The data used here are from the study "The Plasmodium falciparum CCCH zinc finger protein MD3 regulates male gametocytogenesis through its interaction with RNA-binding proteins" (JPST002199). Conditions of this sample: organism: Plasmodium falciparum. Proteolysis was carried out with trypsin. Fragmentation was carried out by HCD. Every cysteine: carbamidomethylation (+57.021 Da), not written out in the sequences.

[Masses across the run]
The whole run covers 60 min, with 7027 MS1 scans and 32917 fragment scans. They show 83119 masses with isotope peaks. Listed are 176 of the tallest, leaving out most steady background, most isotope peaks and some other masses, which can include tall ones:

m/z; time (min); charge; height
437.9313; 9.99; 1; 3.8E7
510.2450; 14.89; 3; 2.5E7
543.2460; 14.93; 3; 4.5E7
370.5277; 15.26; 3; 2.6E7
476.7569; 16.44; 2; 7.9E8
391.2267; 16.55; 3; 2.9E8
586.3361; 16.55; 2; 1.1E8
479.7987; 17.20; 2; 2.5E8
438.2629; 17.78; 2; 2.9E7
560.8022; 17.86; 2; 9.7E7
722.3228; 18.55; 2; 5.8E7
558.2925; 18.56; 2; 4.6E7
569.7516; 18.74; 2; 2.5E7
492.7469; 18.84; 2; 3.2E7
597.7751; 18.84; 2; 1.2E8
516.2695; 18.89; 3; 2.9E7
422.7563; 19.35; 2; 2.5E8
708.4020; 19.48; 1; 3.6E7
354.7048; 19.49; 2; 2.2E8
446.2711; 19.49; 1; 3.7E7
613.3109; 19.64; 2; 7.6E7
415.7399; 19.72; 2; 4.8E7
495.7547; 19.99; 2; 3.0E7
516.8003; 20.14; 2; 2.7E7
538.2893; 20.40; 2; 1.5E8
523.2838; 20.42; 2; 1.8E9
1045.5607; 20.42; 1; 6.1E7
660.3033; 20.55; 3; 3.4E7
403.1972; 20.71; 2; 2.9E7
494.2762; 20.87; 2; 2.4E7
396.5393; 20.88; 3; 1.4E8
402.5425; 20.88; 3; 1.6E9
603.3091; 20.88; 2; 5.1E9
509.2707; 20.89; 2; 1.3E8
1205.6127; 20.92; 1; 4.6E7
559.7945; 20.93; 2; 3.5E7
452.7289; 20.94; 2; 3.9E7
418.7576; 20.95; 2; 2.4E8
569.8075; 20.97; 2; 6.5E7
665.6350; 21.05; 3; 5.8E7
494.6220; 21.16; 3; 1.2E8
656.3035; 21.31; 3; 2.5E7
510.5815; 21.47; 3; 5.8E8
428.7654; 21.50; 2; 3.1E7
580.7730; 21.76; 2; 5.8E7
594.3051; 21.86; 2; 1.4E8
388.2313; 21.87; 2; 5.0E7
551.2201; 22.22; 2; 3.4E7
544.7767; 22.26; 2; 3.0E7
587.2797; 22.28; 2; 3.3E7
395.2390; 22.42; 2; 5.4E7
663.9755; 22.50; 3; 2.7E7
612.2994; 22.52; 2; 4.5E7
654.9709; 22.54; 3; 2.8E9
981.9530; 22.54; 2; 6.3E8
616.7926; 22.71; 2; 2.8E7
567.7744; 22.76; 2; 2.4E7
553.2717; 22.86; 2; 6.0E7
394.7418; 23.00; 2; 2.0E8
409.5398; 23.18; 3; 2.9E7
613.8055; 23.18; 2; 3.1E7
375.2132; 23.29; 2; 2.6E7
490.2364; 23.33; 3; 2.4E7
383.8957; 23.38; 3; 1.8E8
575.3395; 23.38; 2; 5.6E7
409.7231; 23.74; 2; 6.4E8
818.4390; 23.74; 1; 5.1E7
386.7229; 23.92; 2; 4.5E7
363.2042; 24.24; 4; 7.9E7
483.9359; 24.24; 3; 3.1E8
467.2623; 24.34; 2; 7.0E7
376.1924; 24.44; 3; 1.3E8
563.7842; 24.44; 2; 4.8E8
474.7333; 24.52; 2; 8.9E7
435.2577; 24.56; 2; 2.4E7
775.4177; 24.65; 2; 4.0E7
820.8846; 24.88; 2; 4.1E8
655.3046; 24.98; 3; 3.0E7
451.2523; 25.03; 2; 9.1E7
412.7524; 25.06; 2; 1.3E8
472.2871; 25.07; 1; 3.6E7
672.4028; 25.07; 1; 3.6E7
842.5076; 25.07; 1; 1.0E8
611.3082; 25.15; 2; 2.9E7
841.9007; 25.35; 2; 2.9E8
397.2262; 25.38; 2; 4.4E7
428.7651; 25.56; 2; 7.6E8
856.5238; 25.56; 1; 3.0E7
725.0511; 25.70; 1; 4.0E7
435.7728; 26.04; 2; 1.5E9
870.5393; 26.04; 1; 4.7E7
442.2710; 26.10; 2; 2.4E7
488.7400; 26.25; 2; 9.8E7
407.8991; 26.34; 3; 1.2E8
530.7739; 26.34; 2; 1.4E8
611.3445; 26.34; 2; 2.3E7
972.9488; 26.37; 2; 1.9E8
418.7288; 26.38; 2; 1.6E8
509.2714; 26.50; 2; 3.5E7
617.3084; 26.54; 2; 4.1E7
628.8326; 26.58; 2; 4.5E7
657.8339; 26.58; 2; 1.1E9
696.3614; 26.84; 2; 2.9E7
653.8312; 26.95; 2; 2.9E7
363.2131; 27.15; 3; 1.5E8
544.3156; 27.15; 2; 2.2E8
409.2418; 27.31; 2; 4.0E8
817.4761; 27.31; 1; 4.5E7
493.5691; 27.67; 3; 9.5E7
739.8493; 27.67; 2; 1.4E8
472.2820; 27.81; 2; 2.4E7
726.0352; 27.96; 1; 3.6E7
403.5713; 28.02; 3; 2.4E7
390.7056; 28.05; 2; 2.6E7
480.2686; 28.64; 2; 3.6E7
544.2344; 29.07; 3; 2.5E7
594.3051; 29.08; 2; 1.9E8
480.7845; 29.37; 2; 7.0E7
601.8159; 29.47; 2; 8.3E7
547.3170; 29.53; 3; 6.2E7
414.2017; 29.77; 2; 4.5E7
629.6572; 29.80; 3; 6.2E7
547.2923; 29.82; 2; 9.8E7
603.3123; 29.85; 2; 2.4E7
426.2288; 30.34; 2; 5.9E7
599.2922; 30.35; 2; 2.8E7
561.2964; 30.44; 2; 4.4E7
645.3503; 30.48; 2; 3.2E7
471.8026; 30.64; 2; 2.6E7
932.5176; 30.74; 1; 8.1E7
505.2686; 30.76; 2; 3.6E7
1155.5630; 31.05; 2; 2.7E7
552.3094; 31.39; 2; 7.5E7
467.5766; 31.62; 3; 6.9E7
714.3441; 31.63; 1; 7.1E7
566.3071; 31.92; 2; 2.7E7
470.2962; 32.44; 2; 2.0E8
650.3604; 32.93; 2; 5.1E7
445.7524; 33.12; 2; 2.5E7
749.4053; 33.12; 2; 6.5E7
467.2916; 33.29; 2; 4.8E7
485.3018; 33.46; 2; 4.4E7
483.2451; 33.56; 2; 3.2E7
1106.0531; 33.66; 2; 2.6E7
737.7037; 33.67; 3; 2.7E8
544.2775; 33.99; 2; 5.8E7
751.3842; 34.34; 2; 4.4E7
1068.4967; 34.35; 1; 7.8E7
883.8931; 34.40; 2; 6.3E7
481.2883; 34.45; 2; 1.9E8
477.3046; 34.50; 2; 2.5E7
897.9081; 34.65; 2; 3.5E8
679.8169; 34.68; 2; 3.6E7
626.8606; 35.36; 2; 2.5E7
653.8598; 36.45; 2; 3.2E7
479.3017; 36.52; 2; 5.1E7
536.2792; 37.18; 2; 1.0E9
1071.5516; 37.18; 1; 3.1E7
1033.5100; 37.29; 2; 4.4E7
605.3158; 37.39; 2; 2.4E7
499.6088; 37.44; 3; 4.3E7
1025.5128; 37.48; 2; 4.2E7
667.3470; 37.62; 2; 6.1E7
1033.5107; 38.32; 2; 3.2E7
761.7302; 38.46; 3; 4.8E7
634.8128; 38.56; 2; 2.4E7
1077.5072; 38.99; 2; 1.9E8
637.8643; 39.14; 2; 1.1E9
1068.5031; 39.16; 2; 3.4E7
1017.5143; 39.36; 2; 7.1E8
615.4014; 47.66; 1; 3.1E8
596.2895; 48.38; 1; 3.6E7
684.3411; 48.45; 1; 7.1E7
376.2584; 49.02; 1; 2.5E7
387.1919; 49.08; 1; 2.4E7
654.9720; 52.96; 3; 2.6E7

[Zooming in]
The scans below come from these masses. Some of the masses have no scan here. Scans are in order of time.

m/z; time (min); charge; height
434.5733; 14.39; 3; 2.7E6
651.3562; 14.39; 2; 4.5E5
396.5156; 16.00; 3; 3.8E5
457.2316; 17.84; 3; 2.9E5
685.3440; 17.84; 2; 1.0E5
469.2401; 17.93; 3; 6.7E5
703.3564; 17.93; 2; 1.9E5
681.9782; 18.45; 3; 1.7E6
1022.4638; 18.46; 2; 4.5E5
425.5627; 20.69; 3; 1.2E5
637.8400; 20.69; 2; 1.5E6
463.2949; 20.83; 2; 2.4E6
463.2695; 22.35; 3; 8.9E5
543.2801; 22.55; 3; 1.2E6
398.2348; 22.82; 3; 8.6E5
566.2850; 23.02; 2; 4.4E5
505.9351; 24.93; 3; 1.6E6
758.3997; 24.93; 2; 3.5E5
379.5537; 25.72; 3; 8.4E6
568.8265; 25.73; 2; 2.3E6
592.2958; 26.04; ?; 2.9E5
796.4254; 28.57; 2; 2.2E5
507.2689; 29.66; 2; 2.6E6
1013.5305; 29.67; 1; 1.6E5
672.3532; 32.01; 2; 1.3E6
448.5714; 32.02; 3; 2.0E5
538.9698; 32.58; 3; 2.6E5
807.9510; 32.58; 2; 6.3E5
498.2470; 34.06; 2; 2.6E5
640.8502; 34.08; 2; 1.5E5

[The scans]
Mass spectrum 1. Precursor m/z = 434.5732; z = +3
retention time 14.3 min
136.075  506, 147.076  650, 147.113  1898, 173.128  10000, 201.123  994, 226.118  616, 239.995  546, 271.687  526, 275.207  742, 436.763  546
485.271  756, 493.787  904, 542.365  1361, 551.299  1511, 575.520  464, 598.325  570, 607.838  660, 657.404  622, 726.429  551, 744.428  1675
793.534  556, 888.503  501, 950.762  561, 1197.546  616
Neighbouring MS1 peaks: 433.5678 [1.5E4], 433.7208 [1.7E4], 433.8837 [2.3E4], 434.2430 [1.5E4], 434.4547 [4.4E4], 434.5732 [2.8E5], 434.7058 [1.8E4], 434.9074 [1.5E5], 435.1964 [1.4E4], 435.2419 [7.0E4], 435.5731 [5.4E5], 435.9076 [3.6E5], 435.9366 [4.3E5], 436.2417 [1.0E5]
Peaks accounted for: y1 147.113; a2 173.128; b2 201.123; y5++ 271.687; y2 275.207; y8++ 436.763; y9-NH3++ 485.271; y9++ 493.787; y5 542.365; y10++ 551.299; y11++ 607.838; y6 657.404; y7 744.428
Best candidate: SLDNKSDGPLKK
Posterior probability: 0.99

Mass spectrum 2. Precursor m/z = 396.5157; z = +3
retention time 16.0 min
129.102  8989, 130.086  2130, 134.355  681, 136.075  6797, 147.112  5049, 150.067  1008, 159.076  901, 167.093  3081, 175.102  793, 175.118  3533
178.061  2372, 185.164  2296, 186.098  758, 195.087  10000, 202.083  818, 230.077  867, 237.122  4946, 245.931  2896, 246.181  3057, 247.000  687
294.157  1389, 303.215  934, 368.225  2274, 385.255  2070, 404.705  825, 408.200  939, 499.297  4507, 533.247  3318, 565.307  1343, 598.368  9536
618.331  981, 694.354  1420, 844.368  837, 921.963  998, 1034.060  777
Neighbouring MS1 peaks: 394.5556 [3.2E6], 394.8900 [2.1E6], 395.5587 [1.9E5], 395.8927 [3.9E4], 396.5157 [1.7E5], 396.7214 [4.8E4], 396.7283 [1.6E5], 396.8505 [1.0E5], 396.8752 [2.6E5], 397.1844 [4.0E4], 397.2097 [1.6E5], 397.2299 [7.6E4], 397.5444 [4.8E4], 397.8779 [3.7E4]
Peaks accounted for: none
Best candidate: no peptide assigned

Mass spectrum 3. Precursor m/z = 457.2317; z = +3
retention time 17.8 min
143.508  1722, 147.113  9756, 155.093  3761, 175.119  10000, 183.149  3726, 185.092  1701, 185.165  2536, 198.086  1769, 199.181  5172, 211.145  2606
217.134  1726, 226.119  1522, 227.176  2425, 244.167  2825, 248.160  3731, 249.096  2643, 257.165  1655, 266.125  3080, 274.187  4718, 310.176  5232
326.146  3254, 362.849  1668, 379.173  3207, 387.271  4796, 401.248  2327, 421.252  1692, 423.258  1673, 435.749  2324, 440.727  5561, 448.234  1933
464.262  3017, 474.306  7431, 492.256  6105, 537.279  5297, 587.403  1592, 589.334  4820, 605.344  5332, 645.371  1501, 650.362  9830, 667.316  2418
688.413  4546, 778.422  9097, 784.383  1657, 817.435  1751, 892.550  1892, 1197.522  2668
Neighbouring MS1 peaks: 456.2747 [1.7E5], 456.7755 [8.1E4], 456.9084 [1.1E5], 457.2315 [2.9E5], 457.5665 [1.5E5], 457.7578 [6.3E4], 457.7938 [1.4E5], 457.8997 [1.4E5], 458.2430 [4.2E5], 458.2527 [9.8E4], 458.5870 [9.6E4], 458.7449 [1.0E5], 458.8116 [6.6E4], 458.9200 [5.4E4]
Peaks accounted for: y1 175.119; y2 274.187; b3 326.146; y3 387.271; y4 474.306; y5 589.334; b6 667.316
Best candidate: STHINNNDSLVR
Posterior probability: 0.98

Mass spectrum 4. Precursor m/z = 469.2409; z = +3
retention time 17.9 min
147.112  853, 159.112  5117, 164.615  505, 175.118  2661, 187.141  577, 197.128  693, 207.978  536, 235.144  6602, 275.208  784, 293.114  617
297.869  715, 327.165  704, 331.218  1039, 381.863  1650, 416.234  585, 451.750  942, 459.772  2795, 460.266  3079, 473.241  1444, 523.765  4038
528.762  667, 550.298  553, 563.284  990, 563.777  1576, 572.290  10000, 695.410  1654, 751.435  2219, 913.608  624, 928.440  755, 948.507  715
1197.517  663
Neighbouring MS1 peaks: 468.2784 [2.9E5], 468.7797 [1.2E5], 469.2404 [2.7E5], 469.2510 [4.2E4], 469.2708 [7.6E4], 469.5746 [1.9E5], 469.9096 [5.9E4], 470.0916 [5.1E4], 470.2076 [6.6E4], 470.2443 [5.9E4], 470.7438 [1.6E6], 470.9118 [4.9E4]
Peaks accounted for: y1 175.118; internal VP 197.128; a2 235.144; internal PTQ 327.165; y2 331.218; y9+++ 381.863; y3 460.266; y7++ 473.241; y8++ 523.765; y9-H2O++ 563.284; y9-NH3++ 563.777; y9++ 572.290; b8-H2O 928.440
Best candidate: YVPTQEEVERR
Posterior probability: 0.99

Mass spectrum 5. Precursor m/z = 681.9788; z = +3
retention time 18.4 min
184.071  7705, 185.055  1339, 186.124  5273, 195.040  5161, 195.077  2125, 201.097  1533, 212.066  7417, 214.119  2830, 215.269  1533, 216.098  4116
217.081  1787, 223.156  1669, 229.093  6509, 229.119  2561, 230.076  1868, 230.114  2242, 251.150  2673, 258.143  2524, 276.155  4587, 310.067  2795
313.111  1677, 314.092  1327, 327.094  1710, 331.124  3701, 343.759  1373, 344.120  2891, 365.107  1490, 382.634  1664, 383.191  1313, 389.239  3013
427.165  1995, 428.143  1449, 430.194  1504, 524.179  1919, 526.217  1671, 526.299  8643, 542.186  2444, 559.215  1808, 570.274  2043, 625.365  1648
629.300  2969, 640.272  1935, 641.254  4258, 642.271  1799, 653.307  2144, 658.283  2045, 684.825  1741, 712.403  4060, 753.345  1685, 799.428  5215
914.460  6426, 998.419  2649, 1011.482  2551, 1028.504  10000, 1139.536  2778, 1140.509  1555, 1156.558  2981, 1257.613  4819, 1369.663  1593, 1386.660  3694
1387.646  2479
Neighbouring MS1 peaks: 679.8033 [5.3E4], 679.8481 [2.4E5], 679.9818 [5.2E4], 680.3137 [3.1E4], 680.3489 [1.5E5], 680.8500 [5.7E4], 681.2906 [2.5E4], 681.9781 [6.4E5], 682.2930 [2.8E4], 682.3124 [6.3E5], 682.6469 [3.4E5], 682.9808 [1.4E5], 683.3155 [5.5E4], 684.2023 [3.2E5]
Peaks accounted for: internal NV-CO 186.124; a2 201.097; b2-NH3 212.066; internal NV 214.119; internal TN 216.098; internal DT 217.081; internal HI-CO 223.156; b2 229.093; internal VE 229.119; internal ND 230.076; internal TQ 230.114; internal HI 251.150; y2-H2O 258.143; y2 276.155; b3-NH3 327.094; internal NDT 331.124; b3 344.120; y3 389.239; b4-H2O 427.165; b4-NH3 428.143; internal DTNV 430.194; y4 526.299; b5-NH3 542.186; b5 559.215; y10-NH3++ 570.274; y5 625.365; y11++ 629.300; b6-H2O 640.272; b6-NH3 641.254; b6 658.283; y12-H2O++ 684.825; y6 712.403; y7 799.428; y8 914.460; b9-H2O 998.419; y9-NH3 1011.482; y9 1028.504; y10-NH3 1139.536; y10 1156.558; y11 1257.613; y12 1386.660
Best candidate: NNDTNVETQNDSSVHIEK
Posterior probability: 0.99

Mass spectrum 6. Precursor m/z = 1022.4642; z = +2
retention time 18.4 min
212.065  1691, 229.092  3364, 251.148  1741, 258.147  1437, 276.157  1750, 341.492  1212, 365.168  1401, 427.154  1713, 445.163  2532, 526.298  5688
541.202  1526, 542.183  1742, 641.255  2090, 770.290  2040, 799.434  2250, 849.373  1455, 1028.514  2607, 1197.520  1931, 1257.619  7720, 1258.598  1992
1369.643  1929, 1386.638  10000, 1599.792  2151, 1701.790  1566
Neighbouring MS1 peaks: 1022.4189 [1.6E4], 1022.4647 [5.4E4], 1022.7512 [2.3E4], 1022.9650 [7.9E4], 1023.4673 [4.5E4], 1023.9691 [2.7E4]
The same neutral mass as scan 5, in a different charge state and at about the same time. The peaks in common include that scan's b2, y2, y4, y7, y9, y11 and y12.
Peaks accounted for: b2-NH3 212.065; b2 229.092; y2-H2O 258.147; y2 276.157; b4-H2O 427.154; b4 445.163; y4 526.298; b5-H2O 541.202; b5-NH3 542.183; b6-NH3 641.255; b7-NH3 770.290; y7 799.434; y9 1028.514; y11 1257.619; y12-NH3 1369.643; y12 1386.638; y14 1599.792
Best candidate: NNDTNVETQNDSSVHIEK
Posterior probability: 0.90

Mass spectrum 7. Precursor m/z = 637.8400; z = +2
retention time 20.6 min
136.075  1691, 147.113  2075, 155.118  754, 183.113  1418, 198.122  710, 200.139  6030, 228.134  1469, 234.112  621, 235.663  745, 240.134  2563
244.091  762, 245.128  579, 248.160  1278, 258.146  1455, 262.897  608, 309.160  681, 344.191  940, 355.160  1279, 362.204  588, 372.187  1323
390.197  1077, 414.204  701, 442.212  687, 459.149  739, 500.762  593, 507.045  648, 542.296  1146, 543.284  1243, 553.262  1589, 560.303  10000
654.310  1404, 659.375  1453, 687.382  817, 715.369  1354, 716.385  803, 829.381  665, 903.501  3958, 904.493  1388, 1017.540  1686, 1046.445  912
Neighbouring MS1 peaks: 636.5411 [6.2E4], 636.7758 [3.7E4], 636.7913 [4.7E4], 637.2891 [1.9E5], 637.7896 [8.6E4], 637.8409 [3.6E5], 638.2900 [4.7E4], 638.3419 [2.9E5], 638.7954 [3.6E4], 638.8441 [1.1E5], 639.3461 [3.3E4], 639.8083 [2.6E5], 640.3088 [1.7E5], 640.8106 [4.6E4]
Peaks accounted for: y1 147.113; b2-H2O 240.134; internal EN 244.091; internal PF 245.128; y2 248.160; b2 258.146; a3 344.191; b3-NH3 355.160; y3 362.204; b3 372.187; y9-NH3++ 500.762; y5-H2O 542.296; y5-NH3 543.284; y5 560.303; y6 659.375; a6 687.382; b6 715.369; y8 903.501; y9 1017.540
Best candidate: KENPFVPTNTK
Posterior probability: 0.99
Likely co-fragmented peptide: NLDNYTYNEK (2+, m/z 637.29): b2 228.134; y3 390.197; y4 553.262; y5 654.310; y8 1046.445

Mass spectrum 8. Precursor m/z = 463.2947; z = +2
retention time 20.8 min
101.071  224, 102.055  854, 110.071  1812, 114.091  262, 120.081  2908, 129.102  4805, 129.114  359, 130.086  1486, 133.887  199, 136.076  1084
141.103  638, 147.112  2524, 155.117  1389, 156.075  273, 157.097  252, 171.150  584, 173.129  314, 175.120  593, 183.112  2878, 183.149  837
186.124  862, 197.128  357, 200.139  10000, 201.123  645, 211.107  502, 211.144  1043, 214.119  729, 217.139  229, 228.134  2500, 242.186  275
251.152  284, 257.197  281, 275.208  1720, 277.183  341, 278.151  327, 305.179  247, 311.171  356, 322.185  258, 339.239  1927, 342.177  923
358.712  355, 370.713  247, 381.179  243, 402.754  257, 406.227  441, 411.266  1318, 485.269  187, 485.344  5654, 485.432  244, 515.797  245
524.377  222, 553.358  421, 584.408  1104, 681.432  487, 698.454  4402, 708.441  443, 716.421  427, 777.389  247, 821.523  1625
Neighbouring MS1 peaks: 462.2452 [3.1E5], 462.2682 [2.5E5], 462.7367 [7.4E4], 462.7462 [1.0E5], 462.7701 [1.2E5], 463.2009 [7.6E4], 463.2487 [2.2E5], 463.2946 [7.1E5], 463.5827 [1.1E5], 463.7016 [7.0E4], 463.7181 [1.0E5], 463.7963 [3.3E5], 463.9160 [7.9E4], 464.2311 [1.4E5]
Peaks accounted for: y1-H2O 129.102; y1-NH3 130.086; y1 147.112; internal PI-CO 183.149; internal NV-CO 186.124; internal VP 197.128; a2 200.139; b2-NH3 211.107; internal PI 211.144; internal NV 214.119; b2 228.134; internal IK 242.186; y2-H2O 257.197; y2 275.208; internal NVP 311.171; internal PIK 339.239; b3 342.177; y4 485.344; y5 584.408; y6-NH3 681.432; y6 698.454
Best candidate: NINVPIKK
Posterior probability: 0.98

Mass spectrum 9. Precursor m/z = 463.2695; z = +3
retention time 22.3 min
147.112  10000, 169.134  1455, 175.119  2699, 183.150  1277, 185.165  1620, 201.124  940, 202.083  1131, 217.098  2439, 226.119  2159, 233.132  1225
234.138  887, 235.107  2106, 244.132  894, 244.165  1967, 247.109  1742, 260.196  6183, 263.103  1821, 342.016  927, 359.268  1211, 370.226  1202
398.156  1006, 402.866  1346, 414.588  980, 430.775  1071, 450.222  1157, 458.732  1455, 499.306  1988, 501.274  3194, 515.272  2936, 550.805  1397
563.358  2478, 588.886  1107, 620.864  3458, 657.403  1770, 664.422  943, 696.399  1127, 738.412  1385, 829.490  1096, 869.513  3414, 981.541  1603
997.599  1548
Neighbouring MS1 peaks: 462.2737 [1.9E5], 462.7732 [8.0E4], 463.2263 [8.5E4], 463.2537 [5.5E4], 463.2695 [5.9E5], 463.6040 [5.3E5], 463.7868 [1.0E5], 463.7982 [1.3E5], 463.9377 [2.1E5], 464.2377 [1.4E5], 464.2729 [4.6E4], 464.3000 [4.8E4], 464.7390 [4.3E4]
Peaks accounted for: y1 147.112; a2 235.107; y2 260.196; b2 263.103; y3 359.268; b8-NH3++ 450.222; b8++ 458.732; y9++ 499.306; b4-H2O 501.274; b9++ 515.272; y10++ 563.358; y11++ 620.864; y8 869.513; y9 997.599
Best candidate: FDKKGPNEIVLK
Posterior probability: 0.99

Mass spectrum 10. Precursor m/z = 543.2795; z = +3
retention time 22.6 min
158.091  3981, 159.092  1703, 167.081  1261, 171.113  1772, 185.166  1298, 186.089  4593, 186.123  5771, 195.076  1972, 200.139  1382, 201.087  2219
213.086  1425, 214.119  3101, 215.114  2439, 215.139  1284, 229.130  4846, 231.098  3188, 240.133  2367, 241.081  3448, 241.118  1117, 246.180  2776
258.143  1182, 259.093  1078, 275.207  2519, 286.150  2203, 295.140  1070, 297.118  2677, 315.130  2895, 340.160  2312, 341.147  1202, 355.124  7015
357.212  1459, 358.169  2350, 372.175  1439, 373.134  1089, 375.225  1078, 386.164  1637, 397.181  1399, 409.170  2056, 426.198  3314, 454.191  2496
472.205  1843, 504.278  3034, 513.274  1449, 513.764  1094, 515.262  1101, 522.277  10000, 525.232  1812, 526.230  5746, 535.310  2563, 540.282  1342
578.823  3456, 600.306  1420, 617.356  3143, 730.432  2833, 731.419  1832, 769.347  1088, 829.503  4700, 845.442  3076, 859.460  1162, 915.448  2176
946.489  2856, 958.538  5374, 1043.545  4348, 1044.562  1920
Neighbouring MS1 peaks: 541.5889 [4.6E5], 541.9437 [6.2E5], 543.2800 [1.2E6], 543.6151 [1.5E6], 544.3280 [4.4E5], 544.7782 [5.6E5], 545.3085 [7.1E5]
Peaks accounted for: a2 231.098; b2-H2O 241.081; b2 259.093; y2 275.207; b3-H2O 355.124; internal NDK 358.169; b3 373.134; b4-H2O 454.191; b4 472.205; y4 504.278; y9-H2O++ 513.274; y9-NH3++ 513.764; y9++ 522.277; y10++ 578.823; y5 617.356; y6 731.419; y7 845.442; y8 946.489; y9 1043.545
Best candidate: EENVLPTNNLNDKK
Posterior probability: 0.99

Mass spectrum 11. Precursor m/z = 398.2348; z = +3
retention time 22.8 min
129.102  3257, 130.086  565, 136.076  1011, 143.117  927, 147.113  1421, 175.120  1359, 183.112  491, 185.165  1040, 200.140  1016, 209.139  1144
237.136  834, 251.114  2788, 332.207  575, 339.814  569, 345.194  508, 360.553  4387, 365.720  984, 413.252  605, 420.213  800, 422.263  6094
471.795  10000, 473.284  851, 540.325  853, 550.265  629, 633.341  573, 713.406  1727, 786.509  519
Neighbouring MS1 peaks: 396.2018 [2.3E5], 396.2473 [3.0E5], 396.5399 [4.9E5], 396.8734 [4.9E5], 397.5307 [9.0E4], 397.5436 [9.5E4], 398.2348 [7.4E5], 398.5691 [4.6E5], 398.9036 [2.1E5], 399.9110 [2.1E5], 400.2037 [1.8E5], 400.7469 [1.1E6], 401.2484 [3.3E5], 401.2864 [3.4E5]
Peaks accounted for: y1 175.120; internal HV-CO 209.139; internal HV 237.136; b2 251.114; y9+++ 360.553; y6++ 365.720; y7-H2O++ 413.252; y7++ 422.263; y8++ 471.795; y4 473.284; y9++ 540.325; y6-NH3 713.406
Best candidate: (+42.01)-AHVITRINAR
Posterior probability: 0.99

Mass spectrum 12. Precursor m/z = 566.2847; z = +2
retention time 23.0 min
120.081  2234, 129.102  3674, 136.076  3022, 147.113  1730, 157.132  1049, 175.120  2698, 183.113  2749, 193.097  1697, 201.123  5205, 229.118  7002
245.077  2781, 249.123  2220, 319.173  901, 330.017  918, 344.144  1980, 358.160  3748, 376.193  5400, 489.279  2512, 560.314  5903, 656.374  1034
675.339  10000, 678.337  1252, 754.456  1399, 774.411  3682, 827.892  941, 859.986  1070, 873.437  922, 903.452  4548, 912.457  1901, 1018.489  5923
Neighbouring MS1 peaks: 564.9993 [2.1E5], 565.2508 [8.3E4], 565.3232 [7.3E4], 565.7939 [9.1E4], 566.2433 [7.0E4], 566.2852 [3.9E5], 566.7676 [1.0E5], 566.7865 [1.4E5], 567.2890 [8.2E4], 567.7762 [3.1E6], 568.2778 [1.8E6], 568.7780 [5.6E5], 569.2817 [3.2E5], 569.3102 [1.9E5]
Peaks accounted for: y1 175.120; a2 201.123; b2 229.118; internal DE 245.077; y3 319.173; internal DEV 344.144; b3 358.160; y4 376.193; y5 489.279; y6 560.314; y7 675.339; y8 774.411; y9 903.452; y10 1018.489
Best candidate: IDEVDAIGGSR
Posterior probability: 0.99

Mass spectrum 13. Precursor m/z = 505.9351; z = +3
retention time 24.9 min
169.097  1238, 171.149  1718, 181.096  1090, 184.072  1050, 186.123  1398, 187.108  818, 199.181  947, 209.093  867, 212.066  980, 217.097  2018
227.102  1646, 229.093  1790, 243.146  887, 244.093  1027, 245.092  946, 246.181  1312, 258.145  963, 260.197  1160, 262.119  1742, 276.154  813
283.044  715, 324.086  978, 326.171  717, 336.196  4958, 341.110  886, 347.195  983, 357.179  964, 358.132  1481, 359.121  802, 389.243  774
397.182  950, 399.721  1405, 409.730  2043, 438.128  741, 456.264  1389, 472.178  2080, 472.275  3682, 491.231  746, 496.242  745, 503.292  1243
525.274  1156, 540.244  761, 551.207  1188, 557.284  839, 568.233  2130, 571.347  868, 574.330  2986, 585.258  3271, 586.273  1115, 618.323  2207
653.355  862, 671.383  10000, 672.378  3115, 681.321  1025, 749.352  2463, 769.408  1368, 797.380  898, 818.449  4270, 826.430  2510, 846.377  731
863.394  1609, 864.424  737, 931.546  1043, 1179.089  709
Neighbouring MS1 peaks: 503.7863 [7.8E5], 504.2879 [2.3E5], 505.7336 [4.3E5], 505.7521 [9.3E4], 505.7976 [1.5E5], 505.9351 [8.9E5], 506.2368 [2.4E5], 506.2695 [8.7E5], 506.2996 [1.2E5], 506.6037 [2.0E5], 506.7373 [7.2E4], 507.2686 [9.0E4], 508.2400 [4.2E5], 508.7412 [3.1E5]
Peaks accounted for: internal PA 169.097; b2-NH3 212.066; b2 229.093; internal NK 243.146; internal NE 244.093; y6++ 336.196; b3-NH3 341.110; internal ENL 357.179; b3 358.132; y3 389.243; internal PANN 397.182; y7++ 409.730; b4 472.178; y4 503.292; internal PANNK 525.274; b5-NH3 568.233; y5 574.330; b5 585.258; y6 671.383; b6-NH3 681.321; y7 818.449; y8 931.546
Best candidate: NNENLIFPANNKK
Posterior probability: 0.99

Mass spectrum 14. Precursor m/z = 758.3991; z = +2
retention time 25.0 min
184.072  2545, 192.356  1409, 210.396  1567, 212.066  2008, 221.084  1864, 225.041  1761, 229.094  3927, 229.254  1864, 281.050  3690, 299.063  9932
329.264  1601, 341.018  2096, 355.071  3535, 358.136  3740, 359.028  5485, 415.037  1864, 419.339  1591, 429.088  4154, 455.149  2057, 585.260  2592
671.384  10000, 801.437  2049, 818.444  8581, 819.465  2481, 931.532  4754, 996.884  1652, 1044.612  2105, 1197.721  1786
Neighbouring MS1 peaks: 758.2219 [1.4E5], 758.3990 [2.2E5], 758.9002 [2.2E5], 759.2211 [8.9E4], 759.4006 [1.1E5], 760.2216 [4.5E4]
The same neutral mass as scan 13, in a different charge state and at about the same time. Recurring here: that scan's b2, b3, b5, y6, y7 and y8.
Peaks accounted for: b2-NH3 212.066; b2 229.094; b3 358.136; b4-NH3 455.149; b5 585.260; y6 671.384; y7-NH3 801.437; y7 818.444; y8 931.532; y9 1044.612
Best candidate: NNENLIFPANNKK
Posterior probability: 0.99

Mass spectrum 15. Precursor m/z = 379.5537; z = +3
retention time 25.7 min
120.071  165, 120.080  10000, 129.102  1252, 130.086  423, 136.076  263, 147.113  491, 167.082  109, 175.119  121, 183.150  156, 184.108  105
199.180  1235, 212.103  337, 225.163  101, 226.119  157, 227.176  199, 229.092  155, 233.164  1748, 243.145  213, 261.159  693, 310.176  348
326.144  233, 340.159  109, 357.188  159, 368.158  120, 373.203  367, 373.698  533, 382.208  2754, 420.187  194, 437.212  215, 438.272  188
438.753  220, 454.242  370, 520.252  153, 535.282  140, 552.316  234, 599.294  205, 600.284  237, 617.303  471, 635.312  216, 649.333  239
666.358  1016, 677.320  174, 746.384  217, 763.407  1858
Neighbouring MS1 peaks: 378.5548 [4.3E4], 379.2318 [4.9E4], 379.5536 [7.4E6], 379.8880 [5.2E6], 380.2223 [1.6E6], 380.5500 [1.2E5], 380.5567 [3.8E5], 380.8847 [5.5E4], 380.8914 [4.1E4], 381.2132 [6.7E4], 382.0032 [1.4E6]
Peaks accounted for: immonium F 120.080; y1-H2O 129.102; y1-NH3 130.086; immonium Y 136.076; y1 147.113; internal PN-CO 184.108; internal LL-CO 199.180; internal PN 212.103; internal LL 227.176; internal NN 229.092; a2 233.164; b2-H2O 243.145; b2 261.159; y2 310.176; internal PNN 326.144; internal NNK 357.188; y6-NH3++ 373.698; y6++ 382.208; y3 438.272; y7++ 438.753; internal PNNK 454.242; internal NNKY 520.252; y4-NH3 535.282; y4 552.316; internal PNNKY 617.303; y5-NH3 649.333; y5 666.358; y6-NH3 746.384; y6 763.407
Best candidate: FLLPNNKYK
Posterior probability: 0.99

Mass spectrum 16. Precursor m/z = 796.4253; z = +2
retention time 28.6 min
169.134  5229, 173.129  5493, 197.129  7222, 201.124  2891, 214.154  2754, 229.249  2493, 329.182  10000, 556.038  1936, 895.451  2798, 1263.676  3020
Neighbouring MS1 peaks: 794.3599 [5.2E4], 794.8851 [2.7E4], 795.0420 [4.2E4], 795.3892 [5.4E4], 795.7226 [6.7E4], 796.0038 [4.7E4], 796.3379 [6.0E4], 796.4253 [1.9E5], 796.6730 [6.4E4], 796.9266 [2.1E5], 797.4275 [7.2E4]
Peaks accounted for: internal PV-CO 169.134; a2 173.129; internal PV 197.129; b2 201.124; b3 329.182; b8 895.451; b12 1263.676
Best candidate: SLQLTNTHPVATPVN
Posterior probability: 0.70

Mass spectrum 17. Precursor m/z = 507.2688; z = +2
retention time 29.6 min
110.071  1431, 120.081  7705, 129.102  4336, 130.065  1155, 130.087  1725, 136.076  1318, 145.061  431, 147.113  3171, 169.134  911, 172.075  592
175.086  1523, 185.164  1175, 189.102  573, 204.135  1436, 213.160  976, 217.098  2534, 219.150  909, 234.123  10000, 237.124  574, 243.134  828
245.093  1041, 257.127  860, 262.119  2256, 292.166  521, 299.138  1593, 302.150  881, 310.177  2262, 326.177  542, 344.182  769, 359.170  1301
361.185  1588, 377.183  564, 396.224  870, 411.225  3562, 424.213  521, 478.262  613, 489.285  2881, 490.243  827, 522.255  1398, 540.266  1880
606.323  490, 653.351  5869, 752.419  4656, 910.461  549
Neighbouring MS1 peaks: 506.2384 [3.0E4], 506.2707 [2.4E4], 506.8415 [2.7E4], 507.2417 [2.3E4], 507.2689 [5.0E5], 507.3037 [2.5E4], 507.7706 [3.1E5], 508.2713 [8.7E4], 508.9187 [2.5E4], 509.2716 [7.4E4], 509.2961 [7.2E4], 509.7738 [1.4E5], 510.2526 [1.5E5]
Peaks accounted for: immonium F 120.081; y1-H2O 129.102; y1-NH3 130.087; immonium Y 136.076; y1 147.113; internal VL-CO 185.164; internal VL 213.160; a2 234.123; internal LE 243.134; b2-NH3 245.093; b2 262.119; y2-H2O 292.166; y2 310.177; internal LET 344.182; b3 361.185; y3 411.225; y4-H2O 522.255; y4 540.266; y5 653.351; y6 752.419
Best candidate: NFVLETYK
Posterior probability: 0.99

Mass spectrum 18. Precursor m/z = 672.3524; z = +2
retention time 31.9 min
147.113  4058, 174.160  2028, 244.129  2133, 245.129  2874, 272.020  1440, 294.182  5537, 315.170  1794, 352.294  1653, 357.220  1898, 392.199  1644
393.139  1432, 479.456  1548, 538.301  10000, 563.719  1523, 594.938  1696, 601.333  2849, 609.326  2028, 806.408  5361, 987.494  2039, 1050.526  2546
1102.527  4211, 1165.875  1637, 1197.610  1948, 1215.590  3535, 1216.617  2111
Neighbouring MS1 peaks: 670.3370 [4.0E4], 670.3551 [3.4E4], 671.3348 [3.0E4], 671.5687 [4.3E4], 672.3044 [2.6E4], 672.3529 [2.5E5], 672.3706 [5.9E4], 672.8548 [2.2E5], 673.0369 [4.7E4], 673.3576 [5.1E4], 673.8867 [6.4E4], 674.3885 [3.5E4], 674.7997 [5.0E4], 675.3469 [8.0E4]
Peaks accounted for: y1 147.113; internal PF 245.129; y2 294.182; b3 357.220; internal PFF 392.199; internal DNY 393.139; y4 538.301; b7 806.408; y8 987.494; b9 1050.526; y9 1102.527; b10 1197.610; y10 1215.590
Best candidate: KLDNYTAPFFK
Posterior probability: 0.99

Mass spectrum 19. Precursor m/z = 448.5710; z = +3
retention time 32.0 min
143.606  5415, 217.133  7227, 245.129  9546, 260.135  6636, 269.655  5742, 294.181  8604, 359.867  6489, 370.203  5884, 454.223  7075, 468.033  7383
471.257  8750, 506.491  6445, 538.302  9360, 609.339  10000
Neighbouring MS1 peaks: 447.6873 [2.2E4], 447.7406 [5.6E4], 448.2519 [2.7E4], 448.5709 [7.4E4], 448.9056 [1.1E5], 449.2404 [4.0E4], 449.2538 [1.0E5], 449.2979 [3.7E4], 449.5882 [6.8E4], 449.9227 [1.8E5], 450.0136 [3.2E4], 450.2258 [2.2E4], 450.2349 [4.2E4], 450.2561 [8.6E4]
Peaks accounted for: internal PF-CO 217.133; internal PF 245.129; y4++ 269.655; y2 294.181; b4 471.257; y4 538.302; y5 609.339
Best candidate: KLDNYTAPFFK
Posterior probability: 0.90

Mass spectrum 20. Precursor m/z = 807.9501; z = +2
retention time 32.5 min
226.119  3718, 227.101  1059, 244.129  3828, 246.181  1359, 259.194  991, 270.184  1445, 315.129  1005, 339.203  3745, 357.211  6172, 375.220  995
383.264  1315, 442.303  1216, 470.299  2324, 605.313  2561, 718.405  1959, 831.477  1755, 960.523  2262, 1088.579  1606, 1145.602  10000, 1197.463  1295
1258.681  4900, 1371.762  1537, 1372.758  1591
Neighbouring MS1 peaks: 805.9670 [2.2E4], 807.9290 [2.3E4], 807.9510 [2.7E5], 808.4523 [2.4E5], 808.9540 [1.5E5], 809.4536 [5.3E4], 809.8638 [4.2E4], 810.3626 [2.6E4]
Peaks accounted for: b2-H2O 226.119; b2-NH3 227.101; b2 244.129; y2 246.181; internal GQE 315.129; b3-H2O 339.203; b3 357.211; y3 375.220; a4 442.303; b4 470.299; y5 605.313; y6 718.405; y7 831.477; y8 960.523; y9 1088.579; y10 1145.602; y11 1258.681; y12 1371.762; y12 isotope 1372.758
Best candidate: DKLIGQEIITEEVK
Posterior probability: 0.99

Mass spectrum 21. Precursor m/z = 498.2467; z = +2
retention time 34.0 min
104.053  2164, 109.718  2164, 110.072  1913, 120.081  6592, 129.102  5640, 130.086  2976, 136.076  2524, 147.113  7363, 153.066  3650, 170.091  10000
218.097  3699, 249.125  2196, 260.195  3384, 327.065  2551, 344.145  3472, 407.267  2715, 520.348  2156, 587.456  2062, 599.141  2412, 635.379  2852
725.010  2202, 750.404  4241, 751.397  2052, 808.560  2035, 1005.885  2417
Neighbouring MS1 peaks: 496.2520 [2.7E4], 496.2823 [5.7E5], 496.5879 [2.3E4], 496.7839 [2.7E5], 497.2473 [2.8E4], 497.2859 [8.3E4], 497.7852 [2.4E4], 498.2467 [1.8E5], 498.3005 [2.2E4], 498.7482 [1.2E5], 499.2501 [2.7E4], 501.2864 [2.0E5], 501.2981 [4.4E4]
Peaks accounted for: immonium M 104.053; immonium F 120.081; y1-H2O 129.102; y1-NH3 130.086; y1 147.113; a2 218.097; y2 260.195; internal DDL 344.145; y3 407.267; y4 520.348; y5 635.379; y6 750.404
Best candidate: NMDDLFIK
Posterior probability: 0.99

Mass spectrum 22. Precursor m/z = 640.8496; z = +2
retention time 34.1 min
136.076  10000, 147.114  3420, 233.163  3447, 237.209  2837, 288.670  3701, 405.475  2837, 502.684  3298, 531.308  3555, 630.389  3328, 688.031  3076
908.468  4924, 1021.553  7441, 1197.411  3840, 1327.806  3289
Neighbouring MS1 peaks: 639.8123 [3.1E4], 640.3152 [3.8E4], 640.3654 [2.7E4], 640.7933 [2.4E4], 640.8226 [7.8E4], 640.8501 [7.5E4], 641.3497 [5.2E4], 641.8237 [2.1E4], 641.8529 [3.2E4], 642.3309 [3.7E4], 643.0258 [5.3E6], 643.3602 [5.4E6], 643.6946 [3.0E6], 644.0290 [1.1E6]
Peaks accounted for: immonium Y 136.076; y1 147.114; y5 531.308; y6 630.389; y8 908.468; y9 1021.553
Best candidate: MKLYDVLGVDK
Posterior probability: 0.99

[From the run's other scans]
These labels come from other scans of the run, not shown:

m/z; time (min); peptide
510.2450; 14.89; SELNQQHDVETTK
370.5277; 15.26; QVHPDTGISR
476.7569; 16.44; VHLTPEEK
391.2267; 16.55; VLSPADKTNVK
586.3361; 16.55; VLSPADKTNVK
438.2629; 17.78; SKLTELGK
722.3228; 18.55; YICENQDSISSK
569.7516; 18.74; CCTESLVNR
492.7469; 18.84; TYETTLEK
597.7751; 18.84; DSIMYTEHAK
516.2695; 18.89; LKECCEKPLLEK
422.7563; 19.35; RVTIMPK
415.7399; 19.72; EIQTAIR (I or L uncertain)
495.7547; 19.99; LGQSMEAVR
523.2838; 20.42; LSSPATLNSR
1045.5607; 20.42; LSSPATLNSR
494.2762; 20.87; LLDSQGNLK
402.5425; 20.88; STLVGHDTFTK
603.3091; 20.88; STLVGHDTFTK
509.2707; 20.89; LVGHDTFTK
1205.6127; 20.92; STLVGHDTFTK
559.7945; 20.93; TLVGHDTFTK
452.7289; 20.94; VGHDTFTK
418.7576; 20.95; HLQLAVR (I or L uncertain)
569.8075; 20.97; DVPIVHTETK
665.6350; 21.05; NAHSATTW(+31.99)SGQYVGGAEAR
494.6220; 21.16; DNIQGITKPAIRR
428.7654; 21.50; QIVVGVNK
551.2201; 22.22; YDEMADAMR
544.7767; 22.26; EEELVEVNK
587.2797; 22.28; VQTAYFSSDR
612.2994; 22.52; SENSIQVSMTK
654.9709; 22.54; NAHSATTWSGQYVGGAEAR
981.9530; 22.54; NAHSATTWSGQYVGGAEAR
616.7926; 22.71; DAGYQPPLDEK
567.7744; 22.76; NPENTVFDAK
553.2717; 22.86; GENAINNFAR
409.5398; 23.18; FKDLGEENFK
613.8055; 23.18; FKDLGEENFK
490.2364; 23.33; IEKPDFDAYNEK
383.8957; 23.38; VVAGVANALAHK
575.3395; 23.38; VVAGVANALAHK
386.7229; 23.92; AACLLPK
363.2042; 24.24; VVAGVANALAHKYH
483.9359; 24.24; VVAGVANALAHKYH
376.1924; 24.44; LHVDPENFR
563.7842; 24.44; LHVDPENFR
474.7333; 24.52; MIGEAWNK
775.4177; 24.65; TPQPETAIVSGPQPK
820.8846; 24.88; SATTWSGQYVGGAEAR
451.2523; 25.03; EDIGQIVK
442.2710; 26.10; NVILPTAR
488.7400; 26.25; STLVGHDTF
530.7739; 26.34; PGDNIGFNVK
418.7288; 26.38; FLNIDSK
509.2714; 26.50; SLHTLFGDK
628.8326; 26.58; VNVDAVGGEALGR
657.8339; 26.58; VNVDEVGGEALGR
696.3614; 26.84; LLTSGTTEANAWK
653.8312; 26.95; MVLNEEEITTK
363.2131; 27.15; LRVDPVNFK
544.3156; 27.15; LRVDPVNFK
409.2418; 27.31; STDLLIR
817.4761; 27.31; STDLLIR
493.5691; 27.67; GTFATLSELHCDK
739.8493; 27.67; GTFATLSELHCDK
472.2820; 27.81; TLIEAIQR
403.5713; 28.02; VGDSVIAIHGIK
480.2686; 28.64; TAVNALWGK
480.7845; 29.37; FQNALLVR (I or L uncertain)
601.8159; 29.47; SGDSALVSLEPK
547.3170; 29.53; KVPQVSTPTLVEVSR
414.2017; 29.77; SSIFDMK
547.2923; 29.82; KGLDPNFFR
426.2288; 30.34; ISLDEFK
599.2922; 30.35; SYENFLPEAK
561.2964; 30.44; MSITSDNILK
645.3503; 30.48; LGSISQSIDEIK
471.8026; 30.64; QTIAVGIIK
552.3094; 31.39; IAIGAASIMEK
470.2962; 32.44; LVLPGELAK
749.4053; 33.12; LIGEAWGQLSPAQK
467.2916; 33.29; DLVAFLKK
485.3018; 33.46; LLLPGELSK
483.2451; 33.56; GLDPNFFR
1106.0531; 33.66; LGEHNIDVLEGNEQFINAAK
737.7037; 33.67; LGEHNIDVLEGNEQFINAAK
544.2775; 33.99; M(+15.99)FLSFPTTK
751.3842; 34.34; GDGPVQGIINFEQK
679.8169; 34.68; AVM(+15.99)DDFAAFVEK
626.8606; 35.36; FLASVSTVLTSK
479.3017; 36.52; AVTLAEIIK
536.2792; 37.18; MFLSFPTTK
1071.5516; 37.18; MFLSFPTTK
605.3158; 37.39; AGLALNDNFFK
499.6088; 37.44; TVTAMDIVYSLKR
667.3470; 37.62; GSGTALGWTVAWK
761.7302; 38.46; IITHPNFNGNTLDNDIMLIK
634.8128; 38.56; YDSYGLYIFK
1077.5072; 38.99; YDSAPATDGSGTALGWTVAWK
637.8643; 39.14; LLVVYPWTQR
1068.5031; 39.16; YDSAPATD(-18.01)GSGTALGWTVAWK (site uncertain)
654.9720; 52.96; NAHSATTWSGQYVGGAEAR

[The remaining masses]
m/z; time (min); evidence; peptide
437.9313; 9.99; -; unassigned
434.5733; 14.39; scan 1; SLDNKSDGPLKK
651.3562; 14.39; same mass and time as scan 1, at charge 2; SLDNKSDGPLKK
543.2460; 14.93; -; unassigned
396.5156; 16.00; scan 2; unassigned
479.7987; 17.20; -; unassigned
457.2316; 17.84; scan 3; STHINNNDSLVR
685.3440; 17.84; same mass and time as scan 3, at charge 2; STHINNNDSLVR
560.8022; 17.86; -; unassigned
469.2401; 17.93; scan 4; YVPTQEEVERR
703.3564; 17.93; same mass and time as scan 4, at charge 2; YVPTQEEVERR
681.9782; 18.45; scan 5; NNDTNVETQNDSSVHIEK
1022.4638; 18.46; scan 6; NNDTNVETQNDSSVHIEK
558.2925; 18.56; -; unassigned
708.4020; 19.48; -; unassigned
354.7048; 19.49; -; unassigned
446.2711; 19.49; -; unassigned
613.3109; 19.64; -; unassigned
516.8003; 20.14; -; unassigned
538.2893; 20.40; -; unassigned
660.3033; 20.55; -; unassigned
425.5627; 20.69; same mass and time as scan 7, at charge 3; KENPFVPTNTK
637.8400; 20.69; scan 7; KENPFVPTNTK
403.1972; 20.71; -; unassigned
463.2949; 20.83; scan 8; NINVPIKK
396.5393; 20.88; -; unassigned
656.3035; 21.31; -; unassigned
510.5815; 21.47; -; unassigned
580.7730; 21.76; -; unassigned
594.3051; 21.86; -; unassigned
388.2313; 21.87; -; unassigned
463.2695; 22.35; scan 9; FDKKGPNEIVLK
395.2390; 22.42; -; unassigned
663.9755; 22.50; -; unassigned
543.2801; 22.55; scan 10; EENVLPTNNLNDKK
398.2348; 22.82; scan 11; (+42.01)-AHVITRINAR
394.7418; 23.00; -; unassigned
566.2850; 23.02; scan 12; IDEVDAIGGSR
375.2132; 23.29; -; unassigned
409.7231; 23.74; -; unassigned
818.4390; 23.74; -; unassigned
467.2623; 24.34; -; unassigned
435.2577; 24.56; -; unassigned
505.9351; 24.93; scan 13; NNENLIFPANNKK
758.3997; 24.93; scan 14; NNENLIFPANNKK
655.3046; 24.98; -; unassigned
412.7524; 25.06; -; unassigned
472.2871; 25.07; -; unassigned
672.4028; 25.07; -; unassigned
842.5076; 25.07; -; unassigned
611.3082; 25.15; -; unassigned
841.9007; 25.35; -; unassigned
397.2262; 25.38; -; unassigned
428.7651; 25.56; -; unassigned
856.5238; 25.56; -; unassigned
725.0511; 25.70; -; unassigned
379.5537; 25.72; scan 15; FLLPNNKYK
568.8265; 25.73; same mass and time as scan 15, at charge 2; FLLPNNKYK
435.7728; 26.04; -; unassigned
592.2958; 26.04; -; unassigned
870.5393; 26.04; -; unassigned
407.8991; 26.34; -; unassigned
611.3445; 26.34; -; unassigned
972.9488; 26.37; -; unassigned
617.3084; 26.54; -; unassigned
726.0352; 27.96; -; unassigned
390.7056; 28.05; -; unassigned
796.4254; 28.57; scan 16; SLQLTNTHPVATPVN (uncertain)
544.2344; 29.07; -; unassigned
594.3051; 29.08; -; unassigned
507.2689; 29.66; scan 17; NFVLETYK
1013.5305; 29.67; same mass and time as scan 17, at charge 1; NFVLETYK
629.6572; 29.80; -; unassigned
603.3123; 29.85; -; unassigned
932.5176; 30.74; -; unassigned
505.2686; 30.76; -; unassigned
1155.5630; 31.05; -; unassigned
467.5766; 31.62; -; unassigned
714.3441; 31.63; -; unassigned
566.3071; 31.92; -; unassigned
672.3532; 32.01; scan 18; KLDNYTAPFFK
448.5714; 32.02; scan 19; KLDNYTAPFFK
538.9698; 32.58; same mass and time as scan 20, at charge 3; DKLIGQEIITEEVK
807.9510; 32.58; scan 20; DKLIGQEIITEEVK
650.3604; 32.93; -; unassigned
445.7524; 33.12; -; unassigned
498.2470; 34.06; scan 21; NMDDLFIK
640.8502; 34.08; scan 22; MKLYDVLGVDK
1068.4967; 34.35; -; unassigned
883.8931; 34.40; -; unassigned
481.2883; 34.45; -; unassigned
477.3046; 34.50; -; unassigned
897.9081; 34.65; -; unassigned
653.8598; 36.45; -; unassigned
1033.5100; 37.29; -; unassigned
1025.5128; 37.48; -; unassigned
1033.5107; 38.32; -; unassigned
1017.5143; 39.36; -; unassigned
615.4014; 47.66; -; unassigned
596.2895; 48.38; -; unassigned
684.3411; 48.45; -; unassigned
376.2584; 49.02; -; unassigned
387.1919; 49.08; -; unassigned